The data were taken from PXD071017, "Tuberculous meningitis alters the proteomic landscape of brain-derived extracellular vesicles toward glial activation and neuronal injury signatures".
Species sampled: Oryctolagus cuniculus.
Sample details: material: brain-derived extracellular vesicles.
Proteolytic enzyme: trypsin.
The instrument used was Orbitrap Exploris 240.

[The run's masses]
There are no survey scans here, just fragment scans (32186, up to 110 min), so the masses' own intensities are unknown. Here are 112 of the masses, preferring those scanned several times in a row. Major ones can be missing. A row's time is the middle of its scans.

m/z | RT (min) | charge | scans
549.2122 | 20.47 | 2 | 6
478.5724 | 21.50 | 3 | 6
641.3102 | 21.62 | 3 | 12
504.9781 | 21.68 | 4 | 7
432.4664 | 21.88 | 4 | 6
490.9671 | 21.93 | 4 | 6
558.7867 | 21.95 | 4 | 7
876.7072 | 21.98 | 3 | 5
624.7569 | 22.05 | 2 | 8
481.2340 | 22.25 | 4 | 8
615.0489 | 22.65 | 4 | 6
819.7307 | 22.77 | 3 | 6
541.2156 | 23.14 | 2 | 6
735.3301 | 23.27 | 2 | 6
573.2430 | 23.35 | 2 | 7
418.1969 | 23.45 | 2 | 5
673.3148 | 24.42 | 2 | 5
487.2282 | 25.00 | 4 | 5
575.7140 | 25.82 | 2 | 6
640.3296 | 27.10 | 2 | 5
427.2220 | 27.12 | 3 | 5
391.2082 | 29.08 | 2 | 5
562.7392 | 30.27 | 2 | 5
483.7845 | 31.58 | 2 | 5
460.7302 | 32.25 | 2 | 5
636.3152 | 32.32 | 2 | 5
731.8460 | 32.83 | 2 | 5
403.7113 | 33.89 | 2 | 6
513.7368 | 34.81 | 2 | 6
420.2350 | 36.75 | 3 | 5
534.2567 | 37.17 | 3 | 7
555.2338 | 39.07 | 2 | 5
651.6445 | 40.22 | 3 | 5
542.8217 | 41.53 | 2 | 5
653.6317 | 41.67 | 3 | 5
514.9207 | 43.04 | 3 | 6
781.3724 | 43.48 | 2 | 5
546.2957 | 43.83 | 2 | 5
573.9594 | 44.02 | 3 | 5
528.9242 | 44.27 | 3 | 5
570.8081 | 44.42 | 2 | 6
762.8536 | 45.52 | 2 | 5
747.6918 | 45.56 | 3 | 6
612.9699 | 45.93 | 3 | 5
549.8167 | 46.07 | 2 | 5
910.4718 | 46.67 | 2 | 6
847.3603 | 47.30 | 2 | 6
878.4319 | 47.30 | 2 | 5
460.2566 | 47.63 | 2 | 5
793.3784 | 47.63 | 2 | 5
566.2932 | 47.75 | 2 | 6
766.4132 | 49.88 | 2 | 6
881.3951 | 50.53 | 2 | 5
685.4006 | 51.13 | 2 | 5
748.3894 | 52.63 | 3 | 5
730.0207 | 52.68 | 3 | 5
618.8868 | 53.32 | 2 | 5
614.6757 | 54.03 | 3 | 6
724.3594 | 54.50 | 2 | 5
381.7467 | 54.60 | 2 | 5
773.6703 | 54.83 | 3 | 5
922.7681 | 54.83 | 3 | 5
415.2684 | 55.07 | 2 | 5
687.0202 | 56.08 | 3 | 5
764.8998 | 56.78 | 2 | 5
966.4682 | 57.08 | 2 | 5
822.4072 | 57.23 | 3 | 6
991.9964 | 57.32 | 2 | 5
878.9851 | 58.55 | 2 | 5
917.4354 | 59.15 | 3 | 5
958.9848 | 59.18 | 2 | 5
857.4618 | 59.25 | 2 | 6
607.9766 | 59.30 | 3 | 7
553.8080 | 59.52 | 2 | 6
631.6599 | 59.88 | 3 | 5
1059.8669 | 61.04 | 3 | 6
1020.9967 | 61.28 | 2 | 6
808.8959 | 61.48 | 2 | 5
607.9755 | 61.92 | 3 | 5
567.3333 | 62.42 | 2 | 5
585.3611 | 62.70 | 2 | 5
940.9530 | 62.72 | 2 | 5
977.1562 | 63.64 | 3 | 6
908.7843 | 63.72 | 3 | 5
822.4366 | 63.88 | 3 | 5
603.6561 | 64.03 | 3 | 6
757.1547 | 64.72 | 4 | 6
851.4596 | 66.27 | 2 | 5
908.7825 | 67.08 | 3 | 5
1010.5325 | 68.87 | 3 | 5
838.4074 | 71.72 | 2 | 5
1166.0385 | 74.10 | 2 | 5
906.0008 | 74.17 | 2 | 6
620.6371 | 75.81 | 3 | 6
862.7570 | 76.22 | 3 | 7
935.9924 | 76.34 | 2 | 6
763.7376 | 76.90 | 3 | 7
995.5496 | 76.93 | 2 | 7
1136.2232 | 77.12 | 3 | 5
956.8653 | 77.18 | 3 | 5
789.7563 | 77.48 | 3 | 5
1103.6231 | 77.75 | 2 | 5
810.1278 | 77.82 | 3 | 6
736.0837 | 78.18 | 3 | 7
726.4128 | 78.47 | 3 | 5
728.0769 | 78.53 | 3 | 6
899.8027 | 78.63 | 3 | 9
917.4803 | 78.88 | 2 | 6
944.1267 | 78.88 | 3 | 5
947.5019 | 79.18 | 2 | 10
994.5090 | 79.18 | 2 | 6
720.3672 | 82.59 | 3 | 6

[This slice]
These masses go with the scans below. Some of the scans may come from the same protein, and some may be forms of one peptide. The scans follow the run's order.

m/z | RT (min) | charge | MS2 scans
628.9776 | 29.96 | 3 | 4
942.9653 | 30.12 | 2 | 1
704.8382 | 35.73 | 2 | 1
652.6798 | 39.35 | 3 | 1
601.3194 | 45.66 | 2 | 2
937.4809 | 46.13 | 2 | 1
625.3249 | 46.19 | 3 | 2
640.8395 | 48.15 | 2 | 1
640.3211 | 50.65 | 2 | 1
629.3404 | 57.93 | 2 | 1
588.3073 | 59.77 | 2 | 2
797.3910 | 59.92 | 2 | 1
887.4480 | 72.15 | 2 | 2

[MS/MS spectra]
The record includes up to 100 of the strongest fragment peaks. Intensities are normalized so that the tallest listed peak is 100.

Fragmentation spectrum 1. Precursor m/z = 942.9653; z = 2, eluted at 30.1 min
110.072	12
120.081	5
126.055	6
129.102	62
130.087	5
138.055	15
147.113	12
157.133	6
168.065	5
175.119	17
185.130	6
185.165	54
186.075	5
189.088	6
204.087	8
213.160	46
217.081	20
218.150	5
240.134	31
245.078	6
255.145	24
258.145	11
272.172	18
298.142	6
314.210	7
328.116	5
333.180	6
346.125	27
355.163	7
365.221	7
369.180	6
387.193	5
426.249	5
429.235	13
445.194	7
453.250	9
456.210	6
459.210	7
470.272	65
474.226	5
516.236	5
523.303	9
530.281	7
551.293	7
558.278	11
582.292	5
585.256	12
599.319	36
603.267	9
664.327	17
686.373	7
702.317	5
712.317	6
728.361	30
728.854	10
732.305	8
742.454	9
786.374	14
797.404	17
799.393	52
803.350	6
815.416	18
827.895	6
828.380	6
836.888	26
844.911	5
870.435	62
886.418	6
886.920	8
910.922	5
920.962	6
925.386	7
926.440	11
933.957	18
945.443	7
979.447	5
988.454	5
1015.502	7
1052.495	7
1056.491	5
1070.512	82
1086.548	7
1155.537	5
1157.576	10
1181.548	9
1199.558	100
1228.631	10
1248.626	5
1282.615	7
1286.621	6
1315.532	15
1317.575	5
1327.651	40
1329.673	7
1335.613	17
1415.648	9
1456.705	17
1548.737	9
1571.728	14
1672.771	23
Identified fragments: y(1) 175.119, a(2) 185.165, internal TD-CO 189.088, b(2) 213.160, internal TD 217.081, internal EK-H2O 240.134, internal DE 245.078, y(2)-NH3 255.145, internal EK 258.145, y(2) 272.172, b(3) 314.210, internal TDE-H2O 328.116, internal TDE 346.125, b(4) 429.235, internal VTDE 445.194, y(4)-NH3 453.250, y(4) 470.272, a(5) 530.281, b(5) 558.278, y(5)-NH3 582.292, y(5) 599.319, y(12)++ 664.327, b(6) 686.373, y(6) 728.361, y(13)++ 728.854, y(14)++ 786.374, b(7)-H2O 797.404, y(7) 799.393, b(7) 815.416, y(15)-H2O++ 827.895, y(15)-NH3++ 828.380, y(15)++ 836.888, y(8) 870.435, y(16)++ 886.418, y(16)++ isotope 886.920, b(8)-H2O 926.440, p-H2O++ 933.957, b(9) 1015.502, y(10)-H2O 1052.495, y(10) 1070.512, b(10) 1086.548, b(11) 1157.576, y(11)-H2O 1181.548, y(11) 1199.558, b(12) 1286.621, y(12) 1327.651, b(13) 1415.648, y(13) 1456.705, y(14) 1571.728, y(15) 1672.771
Leading candidate: LVTDEKEEAAAEEPTPR (99%)

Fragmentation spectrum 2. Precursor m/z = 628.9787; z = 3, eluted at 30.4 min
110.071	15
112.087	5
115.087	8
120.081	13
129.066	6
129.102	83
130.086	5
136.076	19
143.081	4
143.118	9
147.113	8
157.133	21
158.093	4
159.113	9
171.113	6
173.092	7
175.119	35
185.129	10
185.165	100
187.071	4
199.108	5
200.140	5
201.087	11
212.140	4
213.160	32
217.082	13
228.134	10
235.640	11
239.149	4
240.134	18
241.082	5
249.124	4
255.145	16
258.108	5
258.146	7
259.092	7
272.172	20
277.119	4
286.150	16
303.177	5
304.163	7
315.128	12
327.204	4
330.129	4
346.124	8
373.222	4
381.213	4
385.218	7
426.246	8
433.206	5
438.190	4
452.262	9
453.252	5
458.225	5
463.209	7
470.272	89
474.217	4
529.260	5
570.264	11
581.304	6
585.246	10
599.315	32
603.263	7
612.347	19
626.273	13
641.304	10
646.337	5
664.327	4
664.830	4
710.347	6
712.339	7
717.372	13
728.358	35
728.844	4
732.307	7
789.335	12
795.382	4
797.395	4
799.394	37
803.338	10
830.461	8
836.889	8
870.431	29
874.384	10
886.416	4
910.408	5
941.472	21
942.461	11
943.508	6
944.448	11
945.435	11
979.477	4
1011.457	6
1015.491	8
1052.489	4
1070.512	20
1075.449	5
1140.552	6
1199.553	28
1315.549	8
Same neutral mass as scan 1, at another charge and at about the same time. Recurring here: scan 1's y(7), y(8), y(10), y(11), y(12)++, y(13)++, y(15)++ and y(16)++.
Identified fragments: immonium R-NH3 112.087, internal AA-CO 115.087, internal AA 143.081, y(1)-NH3 158.093, internal PT-CO 171.113, internal EA-CO 173.092, y(1) 175.119, a(2) 185.165, internal PT 199.108, internal EA 201.087, b(2) 213.160, internal TD 217.082, y(4)++ 235.640, internal EK-H2O 240.134, internal EE-H2O 241.082, y(2)-NH3 255.145, internal EK 258.146, internal EE 259.092, y(2) 272.172, internal EEA 330.129, internal TDE 346.124, y(3) 373.222, y(4)-H2O 452.262, internal KEEA 458.225, y(4) 470.272, internal TDEK 474.217, y(5)-H2O 581.304, y(5) 599.315, y(12)++ 664.327, y(12)++ isotope 664.830, y(6)-H2O 710.347, y(6) 728.358, y(13)++ 728.844, y(7) 799.394, y(15)++ 836.889, y(8) 870.431, y(16)++ 886.416, y(9) 941.472, b(8) 944.448, b(9) 1015.491, y(10) 1070.512, b(11)-NH3 1140.552, y(11) 1199.553
Leading candidate: LVTDEKEEAAAEEPTPR (99%)
Apparently also in the isolation window: KFEEFQTDM(ox)AAHEER (3+, m/z 628.61): y(2) 304.163, y(3) 433.206, y(4) 570.264, y(5) 641.304, y(6) 712.339, y(9) 1075.449

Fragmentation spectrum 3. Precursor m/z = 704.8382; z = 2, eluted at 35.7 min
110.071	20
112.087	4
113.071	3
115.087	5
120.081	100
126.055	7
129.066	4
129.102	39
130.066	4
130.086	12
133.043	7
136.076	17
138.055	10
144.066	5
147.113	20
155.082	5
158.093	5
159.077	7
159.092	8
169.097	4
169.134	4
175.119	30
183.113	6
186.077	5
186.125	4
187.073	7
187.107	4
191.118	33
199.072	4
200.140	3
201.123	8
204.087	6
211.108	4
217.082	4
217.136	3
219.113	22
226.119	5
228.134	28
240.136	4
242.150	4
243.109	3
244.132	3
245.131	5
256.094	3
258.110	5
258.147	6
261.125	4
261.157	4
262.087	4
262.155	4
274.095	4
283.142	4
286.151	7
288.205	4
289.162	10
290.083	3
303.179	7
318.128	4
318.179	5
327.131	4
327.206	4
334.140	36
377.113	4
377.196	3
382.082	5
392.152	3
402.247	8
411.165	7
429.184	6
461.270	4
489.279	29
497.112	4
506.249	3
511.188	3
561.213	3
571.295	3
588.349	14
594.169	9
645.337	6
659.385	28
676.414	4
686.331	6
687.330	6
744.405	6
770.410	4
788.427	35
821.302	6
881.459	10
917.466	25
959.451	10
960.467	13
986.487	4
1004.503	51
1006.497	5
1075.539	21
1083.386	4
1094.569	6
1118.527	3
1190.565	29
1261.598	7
Identified fragments: immonium R-NH3 112.087, immonium F 120.081, y(1)-NH3 158.093, internal AS 159.077, internal VS-H2O 169.097, y(1) 175.119, internal AD 187.073, internal VS 187.107, a(2) 191.118, internal SE-H2O 199.072, internal VQ-CO 200.140, internal SE 217.082, b(2) 219.113, internal VQ 228.134, internal AVS-H2O 240.136, internal ADA 258.110, internal AVS 258.147, y(2)-NH3 286.151, y(2) 303.179, b(3) 334.140, y(3) 402.247, y(4) 489.279, y(5) 588.349, y(6) 659.385, y(7)-H2O 770.410, y(7) 788.427, y(8) 917.466, y(9)-H2O 986.487, y(9) 1004.503, y(10) 1075.539, y(11) 1190.565, y(12) 1261.598
Leading candidate: FADASEEAVSVQR (99%)

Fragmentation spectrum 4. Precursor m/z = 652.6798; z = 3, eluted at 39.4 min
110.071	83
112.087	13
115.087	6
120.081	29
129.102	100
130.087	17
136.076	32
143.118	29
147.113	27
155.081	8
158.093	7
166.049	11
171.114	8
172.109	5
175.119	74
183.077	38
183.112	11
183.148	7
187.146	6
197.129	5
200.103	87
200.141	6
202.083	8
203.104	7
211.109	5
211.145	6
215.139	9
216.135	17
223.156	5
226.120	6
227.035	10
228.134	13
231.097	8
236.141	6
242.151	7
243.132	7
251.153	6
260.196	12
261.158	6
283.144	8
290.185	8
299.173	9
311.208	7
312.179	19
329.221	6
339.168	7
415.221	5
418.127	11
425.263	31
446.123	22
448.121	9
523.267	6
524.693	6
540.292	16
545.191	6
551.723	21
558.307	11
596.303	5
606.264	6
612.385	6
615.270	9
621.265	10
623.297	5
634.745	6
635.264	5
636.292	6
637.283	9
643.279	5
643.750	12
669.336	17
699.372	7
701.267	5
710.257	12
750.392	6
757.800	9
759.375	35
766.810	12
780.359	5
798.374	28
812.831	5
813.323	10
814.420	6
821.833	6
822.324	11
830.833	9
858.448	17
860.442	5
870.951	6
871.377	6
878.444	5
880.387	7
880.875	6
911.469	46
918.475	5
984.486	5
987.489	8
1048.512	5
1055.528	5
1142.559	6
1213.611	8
Identified fragments: immonium H 110.071, y(1)-H2O 129.102, y(1)-NH3 130.087, y(1) 147.113, b(2) 216.135, y(2) 260.196, b(3)-H2O 311.208, b(3) 329.221, y(13)++ 699.372, y(15)++ 814.420, y(16)++ 870.951, y(8) 918.475, y(9) 1055.528, y(10) 1142.559, y(11) 1213.611
Leading candidate: SKLETAIASHQQAMAELK (99%)

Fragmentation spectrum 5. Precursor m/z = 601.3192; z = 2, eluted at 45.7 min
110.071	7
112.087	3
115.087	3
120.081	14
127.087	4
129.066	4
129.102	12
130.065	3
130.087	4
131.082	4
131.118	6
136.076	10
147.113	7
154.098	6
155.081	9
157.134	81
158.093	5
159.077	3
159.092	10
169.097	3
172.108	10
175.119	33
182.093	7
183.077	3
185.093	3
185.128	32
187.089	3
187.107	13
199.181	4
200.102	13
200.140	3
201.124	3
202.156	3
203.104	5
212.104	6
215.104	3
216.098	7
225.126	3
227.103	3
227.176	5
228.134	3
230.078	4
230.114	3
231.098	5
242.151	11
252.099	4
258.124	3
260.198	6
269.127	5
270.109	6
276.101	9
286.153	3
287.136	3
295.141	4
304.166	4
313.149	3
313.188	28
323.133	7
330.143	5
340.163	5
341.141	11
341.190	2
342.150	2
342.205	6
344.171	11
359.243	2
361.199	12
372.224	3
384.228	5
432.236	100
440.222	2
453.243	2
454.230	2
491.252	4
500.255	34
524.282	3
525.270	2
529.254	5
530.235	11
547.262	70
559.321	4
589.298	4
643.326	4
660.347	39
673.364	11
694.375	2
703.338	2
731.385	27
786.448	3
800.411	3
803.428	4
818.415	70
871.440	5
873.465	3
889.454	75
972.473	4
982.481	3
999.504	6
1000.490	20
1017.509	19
Identified fragments: none
Leading candidate: unknown

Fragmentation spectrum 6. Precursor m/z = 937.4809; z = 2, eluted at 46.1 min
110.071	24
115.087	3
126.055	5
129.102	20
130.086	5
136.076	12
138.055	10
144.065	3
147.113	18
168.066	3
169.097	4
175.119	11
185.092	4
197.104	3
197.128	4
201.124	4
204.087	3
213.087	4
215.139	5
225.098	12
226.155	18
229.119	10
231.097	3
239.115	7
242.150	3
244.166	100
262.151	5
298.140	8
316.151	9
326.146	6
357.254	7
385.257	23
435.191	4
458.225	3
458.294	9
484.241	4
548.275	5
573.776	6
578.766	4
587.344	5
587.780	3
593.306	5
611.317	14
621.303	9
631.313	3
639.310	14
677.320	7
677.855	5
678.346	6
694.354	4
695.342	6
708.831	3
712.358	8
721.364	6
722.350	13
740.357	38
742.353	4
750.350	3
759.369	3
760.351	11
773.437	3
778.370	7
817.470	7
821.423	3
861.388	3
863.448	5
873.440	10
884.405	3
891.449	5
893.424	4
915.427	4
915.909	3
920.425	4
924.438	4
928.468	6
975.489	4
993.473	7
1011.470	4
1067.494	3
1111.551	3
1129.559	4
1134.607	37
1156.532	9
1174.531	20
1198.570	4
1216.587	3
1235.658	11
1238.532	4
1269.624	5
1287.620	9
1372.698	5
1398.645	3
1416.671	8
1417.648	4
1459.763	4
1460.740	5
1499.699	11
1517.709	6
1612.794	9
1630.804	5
Identified fragments: immonium H 110.071, y(1)-H2O 129.102, y(1)-NH3 130.086, immonium Y 136.076, y(1) 147.113, internal PS 185.092, internal SH-CO 197.104, internal TL-H2O 197.128, a(2) 201.124, internal ET-H2O 213.087, internal TL 215.139, internal SH 225.098, y(2)-H2O 226.155, b(2) 229.119, internal ET 231.097, internal HT 239.115, y(2) 244.166, b(3)-H2O 298.140, b(3) 316.151, internal SHT 326.146, y(3) 357.254, internal PSSY 435.191, y(4) 458.294, b(5)-H2O 484.241, internal PSSYI 548.275, b(11)-H2O++ 578.766, y(5) 587.344, b(11)++ 587.780, a(6) 611.317, b(6)-H2O 621.303, b(6) 639.310, y(12)-H2O++ 677.855, y(12)-NH3++ 678.346, b(13)++ 708.831, a(7) 712.358, y(13)-H2O++ 721.364, b(7)-H2O 722.350, b(7) 740.357, b(14)-H2O++ 750.350, b(14)++ 759.369, b(9) 924.438, p-H2O++ 928.468, b(10)-H2O 993.473, b(10) 1011.470, y(10) 1134.607, b(11)-H2O 1156.532, b(11) 1174.531, y(11) 1235.658, b(12)-H2O 1269.624, b(12) 1287.620, y(12) 1372.698, b(13)-H2O 1398.645, b(13) 1416.671, y(13) 1459.763, b(14)-H2O 1499.699, b(14) 1517.709, b(15)-H2O 1612.794, b(15) 1630.804
Leading candidate: LDSVSHTPSSYIETLPK (99%)

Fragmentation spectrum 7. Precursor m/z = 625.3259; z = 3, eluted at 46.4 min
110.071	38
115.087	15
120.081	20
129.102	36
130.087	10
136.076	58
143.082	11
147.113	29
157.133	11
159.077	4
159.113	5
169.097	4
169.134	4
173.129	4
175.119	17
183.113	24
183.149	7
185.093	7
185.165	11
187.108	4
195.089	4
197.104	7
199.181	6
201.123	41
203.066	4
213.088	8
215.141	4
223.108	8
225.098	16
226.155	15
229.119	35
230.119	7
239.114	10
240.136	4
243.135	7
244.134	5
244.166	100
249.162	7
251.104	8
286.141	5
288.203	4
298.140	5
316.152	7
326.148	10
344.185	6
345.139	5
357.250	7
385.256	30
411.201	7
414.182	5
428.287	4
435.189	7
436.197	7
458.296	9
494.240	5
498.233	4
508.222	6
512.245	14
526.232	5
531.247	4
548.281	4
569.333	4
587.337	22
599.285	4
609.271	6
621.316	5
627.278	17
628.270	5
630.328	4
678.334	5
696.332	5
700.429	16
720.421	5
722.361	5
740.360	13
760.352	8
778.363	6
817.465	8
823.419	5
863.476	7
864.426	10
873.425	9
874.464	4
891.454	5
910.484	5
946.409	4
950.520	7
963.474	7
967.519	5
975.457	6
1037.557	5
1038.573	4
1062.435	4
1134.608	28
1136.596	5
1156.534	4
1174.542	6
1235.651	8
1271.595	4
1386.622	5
The same neutral mass as scan 6, at another charge and at about the same time. The peaks in common include that scan's b(11), y(1), y(2), y(3), y(4), y(5), y(10) and y(11).
Identified fragments: immonium H 110.071, y(1)-H2O 129.102, y(1)-NH3 130.087, immonium Y 136.076, y(1) 147.113, internal SV-CO 159.113, internal SV-H2O 169.097, internal PS 185.093, internal SV 187.108, internal SH-CO 197.104, a(2) 201.123, internal DS 203.066, internal TL 215.141, internal SY-CO 223.108, internal SH 225.098, y(2)-H2O 226.155, b(2) 229.119, internal HT 239.114, internal IE 243.135, y(2) 244.166, internal SY 251.104, internal TPS 286.141, b(3)-H2O 298.140, b(3) 316.152, internal SHT 326.148, internal IET 344.185, y(3) 357.250, internal SVSH 411.201, internal PSSY 435.189, y(4) 458.296, y(5)-H2O 569.333, y(5) 587.337, y(12)-NH3++ 678.334, y(6) 700.429, b(7)-H2O 722.361, b(7) 740.360, y(15)++ 823.419, y(7) 863.476, b(16)++ 864.426, y(8) 950.520, y(9) 1037.557, y(10) 1134.608, b(11)-H2O 1156.534, b(11) 1174.542, y(11) 1235.651
Leading candidate: LDSVSHTPSSYIETLPK (99%)

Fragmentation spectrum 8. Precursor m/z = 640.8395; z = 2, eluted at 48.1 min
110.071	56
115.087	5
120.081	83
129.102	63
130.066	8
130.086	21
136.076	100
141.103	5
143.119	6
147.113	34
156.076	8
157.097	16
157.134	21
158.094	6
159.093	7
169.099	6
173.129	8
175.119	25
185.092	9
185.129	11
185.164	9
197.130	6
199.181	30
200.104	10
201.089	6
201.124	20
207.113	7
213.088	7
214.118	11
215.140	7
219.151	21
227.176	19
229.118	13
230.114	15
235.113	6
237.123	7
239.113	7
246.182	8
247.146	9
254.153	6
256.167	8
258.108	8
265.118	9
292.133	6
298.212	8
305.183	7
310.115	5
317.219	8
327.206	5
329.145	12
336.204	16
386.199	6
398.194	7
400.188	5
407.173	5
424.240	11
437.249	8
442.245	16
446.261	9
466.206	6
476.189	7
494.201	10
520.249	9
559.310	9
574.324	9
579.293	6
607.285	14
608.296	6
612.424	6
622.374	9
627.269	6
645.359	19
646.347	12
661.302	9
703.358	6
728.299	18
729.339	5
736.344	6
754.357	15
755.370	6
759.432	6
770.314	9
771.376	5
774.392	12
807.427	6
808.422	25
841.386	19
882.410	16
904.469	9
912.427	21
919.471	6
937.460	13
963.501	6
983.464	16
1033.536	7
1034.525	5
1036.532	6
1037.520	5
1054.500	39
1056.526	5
Identified fragments: immonium Y 136.076, y(1)-NH3 158.094, y(1) 175.119, a(2) 199.181, internal AAA 214.118, b(2) 227.176, internal LAA 256.167, b(3) 298.212, internal LAAA 327.206, y(5) 728.299, y(6) 841.386, y(7) 912.427, y(8) 983.464, y(9) 1054.500
Leading candidate: ILAAALTEC(cam)YR (99%)

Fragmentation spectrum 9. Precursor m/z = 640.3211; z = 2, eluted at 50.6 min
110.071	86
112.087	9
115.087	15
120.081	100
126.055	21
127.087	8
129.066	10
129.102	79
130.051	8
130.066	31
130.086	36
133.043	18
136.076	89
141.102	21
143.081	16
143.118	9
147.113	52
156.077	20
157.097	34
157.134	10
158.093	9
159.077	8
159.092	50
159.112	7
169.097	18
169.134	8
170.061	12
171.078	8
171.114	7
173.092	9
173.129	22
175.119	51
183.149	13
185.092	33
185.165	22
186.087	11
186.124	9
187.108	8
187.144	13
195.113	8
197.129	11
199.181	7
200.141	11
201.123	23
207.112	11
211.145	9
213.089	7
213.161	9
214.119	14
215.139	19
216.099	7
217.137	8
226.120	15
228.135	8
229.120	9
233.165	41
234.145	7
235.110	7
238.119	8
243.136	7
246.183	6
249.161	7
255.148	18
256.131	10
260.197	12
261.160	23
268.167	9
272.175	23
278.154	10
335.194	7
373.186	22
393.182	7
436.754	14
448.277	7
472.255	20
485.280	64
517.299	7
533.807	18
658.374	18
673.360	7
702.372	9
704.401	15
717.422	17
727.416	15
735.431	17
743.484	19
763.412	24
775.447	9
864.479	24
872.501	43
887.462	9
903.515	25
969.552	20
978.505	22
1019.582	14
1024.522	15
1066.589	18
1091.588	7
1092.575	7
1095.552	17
Identified fragments: immonium F 120.081, y(1)-H2O 129.102, y(1)-NH3 130.086, immonium C(cam) 133.043, y(1) 147.113, a(2) 157.097, b(2) 185.092, a(3) 228.135, b(3)-H2O 238.119, b(3) 256.131, y(2) 260.197, y(4) 517.299, y(6) 717.422, y(7) 864.479, y(8) 1024.522, y(9) 1095.552
Leading candidate: SPAC(cam)FSLQELK (99%)

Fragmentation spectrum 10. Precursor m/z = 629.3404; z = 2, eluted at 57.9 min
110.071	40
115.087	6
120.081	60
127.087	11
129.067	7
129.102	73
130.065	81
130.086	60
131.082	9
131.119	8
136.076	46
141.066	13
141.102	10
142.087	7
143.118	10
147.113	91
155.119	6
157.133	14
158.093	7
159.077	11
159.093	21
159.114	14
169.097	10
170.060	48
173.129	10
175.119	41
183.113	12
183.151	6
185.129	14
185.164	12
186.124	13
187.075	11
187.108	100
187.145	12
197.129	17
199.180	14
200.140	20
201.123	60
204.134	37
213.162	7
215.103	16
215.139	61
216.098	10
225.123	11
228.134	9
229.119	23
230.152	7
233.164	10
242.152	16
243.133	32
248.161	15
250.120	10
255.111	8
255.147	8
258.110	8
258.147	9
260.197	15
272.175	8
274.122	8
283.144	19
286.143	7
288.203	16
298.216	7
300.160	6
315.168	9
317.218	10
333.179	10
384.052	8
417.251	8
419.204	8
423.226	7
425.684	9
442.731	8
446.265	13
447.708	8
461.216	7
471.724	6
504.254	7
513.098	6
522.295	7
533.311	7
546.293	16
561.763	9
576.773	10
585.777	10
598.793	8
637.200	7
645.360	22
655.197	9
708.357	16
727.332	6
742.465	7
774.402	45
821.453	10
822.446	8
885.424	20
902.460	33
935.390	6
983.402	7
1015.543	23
Identified fragments: y(1)-NH3 158.093, y(1) 175.119, a(2) 215.139, b(2)-H2O 225.123, b(2) 243.133, y(2) 288.203, y(3) 417.251, y(7)-H2O++ 442.731, y(4) 546.293, y(5) 645.360, y(6) 774.402, y(7)-NH3 885.424, y(7) 902.460, y(8) 1015.543
Leading candidate: ELLQEVEELR (99%)

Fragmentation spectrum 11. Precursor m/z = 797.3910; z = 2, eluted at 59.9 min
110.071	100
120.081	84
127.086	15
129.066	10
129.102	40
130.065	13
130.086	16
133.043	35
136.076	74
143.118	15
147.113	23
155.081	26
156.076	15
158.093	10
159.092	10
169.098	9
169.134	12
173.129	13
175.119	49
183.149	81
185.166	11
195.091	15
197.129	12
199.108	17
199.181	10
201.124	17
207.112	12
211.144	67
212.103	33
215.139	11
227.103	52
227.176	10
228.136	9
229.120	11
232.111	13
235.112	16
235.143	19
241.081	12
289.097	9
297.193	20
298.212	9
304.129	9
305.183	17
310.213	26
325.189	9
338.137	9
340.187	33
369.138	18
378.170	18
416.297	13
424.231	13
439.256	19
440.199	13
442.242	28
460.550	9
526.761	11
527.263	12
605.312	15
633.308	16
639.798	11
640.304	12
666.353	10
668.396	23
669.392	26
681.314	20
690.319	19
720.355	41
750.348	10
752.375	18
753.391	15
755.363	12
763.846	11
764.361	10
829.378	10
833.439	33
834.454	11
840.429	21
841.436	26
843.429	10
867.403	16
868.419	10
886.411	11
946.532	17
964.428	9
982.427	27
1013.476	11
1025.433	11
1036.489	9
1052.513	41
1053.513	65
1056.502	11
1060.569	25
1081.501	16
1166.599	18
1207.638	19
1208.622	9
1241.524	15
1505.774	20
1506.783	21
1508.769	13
Identified fragments: immonium F 120.081, y(1)-NH3 158.093, y(1) 175.119, b(2)-H2O 241.081, b(3)-H2O 369.138, y(6) 720.355, y(7) 833.439, y(8) 946.532, y(9) 1060.569, y(10) 1207.638
Leading candidate: EEQFNLLSSELER (99%)

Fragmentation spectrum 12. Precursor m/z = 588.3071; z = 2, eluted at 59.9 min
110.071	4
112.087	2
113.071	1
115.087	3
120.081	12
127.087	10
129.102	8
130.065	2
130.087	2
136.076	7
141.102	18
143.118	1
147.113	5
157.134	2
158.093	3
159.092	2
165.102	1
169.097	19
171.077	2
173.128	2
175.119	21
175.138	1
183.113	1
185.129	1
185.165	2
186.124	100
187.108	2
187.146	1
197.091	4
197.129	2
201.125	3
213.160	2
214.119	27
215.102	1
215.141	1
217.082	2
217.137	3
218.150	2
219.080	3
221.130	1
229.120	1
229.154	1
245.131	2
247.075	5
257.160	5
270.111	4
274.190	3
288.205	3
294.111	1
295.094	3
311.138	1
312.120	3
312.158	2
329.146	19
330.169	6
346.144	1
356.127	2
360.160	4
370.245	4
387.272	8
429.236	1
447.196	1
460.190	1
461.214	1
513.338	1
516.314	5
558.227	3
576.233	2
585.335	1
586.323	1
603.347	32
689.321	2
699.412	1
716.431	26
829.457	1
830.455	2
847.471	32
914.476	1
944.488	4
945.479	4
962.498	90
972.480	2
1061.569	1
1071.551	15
Identified fragments: immonium R-NH3 112.087, y(1)-NH3 158.093, internal LS-CO 173.128, y(1) 175.119, internal LS-H2O 183.113, internal LV-CO 185.165, a(2) 186.124, internal VD-CO 187.108, b(2)-NH3 197.091, internal LS 201.125, internal LV 213.160, b(2) 214.119, internal VD 215.102, internal SE 217.082, internal ML-CO 217.137, internal DM-CO 219.080, internal ML 245.131, internal DM 247.075, y(2)-NH3 257.160, y(2) 274.190, b(3)-H2O 311.138, b(3)-NH3 312.120, internal LSE-H2O 312.158, b(3) 329.146, internal LSE 330.169, internal VDM 346.144, internal DML 360.160, y(3)-NH3 370.245, y(3) 387.272, internal SELV 429.236, b(4) 460.190, y(4) 516.314, y(5)-H2O 585.335, y(5)-NH3 586.323, y(5) 603.347, y(6) 716.431, y(7)-H2O 829.457, y(7) 847.471, y(8)-H2O 944.488, y(8)-NH3 945.479, y(8) 962.498, y(9) 1061.569
Leading candidate: NVDMLSELVR (99%)

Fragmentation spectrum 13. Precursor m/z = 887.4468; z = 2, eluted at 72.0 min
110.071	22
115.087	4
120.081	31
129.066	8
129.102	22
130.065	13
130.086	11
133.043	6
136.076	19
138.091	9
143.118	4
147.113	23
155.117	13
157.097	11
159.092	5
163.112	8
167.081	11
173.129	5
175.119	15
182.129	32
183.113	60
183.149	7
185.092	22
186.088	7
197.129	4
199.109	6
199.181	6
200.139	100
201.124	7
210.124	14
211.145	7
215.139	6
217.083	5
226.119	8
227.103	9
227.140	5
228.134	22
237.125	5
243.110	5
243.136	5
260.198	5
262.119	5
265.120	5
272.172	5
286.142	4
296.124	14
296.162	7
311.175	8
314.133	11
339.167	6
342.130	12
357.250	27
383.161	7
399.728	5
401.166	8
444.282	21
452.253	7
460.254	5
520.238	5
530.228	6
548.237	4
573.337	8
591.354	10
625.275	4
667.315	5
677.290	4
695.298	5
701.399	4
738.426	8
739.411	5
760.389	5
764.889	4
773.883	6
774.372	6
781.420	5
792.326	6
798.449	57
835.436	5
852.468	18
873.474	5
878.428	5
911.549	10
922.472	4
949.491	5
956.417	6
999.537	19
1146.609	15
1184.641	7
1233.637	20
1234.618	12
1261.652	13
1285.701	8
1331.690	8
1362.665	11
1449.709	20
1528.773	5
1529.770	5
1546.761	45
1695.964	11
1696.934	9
Identified fragments: immonium F 120.081, y(1)-H2O 129.102, y(1)-NH3 130.086, y(1) 147.113, a(2) 200.139, b(2)-H2O 210.124, b(2) 228.134, y(2) 260.198, internal PSE-H2O 296.124, internal PSE 314.133, y(3) 357.250, internal PSES 401.166, y(4) 444.282, internal PSESF 548.237, y(5)-H2O 573.337, y(5) 591.354, y(6) 738.426, y(13)-H2O++ 764.889, y(13)++ 773.883, y(7)-NH3 835.436, y(7) 852.468, p-H2O++ 878.428, y(8) 999.537, y(9) 1146.609, y(10) 1233.637, y(11) 1362.665, y(12) 1449.709, y(13)-H2O 1528.773, y(13)-H2O isotope 1529.770, y(13) 1546.761
Leading candidate: QVPSESFFNFFSPLK (99%)

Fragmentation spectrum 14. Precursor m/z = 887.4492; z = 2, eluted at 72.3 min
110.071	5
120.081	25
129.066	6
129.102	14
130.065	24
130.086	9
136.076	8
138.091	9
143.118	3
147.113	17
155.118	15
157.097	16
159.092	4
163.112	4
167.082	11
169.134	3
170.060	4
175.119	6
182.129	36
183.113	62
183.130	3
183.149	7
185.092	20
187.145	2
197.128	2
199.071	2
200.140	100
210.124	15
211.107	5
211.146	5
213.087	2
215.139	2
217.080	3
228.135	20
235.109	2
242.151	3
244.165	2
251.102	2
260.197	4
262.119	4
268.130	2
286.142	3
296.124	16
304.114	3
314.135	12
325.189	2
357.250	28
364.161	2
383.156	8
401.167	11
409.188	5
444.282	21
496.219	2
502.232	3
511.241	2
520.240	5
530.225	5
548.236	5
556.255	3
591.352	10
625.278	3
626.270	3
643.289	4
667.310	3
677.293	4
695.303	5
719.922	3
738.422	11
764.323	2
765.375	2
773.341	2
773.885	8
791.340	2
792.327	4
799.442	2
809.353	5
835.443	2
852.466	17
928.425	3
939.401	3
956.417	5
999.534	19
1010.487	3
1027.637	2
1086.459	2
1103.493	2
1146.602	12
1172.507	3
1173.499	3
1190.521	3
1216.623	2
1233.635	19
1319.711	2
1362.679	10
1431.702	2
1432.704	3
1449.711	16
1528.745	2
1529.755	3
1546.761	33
The same precursor as scan 13 and at about the same time. Shared peaks include scan 13's y(7), y(8), y(9), y(10), y(11), y(12), y(13) and y(13)++.
Identified fragments: immonium F 120.081, y(1)-H2O 129.102, y(1)-NH3 130.086, y(1) 147.113, internal PS-CO 157.097, internal PS-H2O 167.082, internal VP-CO 169.134, internal PL-CO 183.149, internal PS 185.092, internal VP 197.128, a(2) 200.140, b(2)-H2O 210.124, b(2)-NH3 211.107, internal PL 211.146, b(2) 228.135, internal SF 235.109, y(2) 260.197, internal FN 262.119, internal PSE-H2O 296.124, internal SES 304.114, internal PSE 314.135, b(3) 325.189, y(3) 357.250, internal PSES 401.167, internal FFN 409.188, y(4) 444.282, internal SFFN 496.219, internal PSESF 548.236, internal FFNF 556.255, y(5) 591.352, internal PSESFF 695.303, y(6) 738.422, y(13)-NH3++ 765.375, y(13)++ 773.885, y(7)-NH3 835.443, y(7) 852.466, y(8) 999.534, y(9) 1146.602, y(10) 1233.635, y(11) 1362.679, y(12)-H2O 1431.702, y(12)-H2O isotope 1432.704, y(12) 1449.711, y(13)-H2O 1528.745, y(13)-H2O isotope 1529.755, y(13) 1546.761
Leading candidate: QVPSESFFNFFSPLK (99%)

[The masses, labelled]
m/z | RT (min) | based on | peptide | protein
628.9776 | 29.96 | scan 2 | LVTDEKEEAAAEEPTPR | NAP1L4
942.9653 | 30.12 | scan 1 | LVTDEKEEAAAEEPTPR | NAP1L4
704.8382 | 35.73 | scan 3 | FADASEEAVSVQR | CLIP1
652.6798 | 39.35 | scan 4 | SKLETAIASHQQAMAELK | CLIP1
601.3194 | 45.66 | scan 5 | unlabelled | -
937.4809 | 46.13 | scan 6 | LDSVSHTPSSYIETLPK | NAP1L4
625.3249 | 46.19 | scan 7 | LDSVSHTPSSYIETLPK | NAP1L4
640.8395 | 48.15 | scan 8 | ILAAALTEC(cam)YR | RANGAP1
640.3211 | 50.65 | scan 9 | SPAC(cam)FSLQELK | RANGAP1
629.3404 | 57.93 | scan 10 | ELLQEVEELR | CLIP1
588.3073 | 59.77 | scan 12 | NVDMLSELVR | NAP1L4
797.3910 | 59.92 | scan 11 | EEQFNLLSSELER | CLIP1
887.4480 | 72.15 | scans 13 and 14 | QVPSESFFNFFSPLK | NAP1L4

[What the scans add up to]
- Scans 1, 2, 6, 7, 12, 13 and 14: 4 peptides of Nucleosome assembly protein 1 like 4 (NAP1L4, A0A5F9CEA3). These scans cover residues 73-89, 169-185, 197-206 and 311-325 of its 410 residues.
- Scans 3, 4, 10 and 11: 4 peptides of CAP-Gly domain containing linker protein 1 (CLIP1, A0A5F9CSU4). These scans cover residues 621-638, 856-868, 881-893 and 1063-1072 of its 1465 residues.
- Scans 8 and 9: 2 peptides of Ran GTPase-activating protein 1 (RANGAP1, G1TP30). These scans cover residues 179-189 and 202-212 of its 630 residues.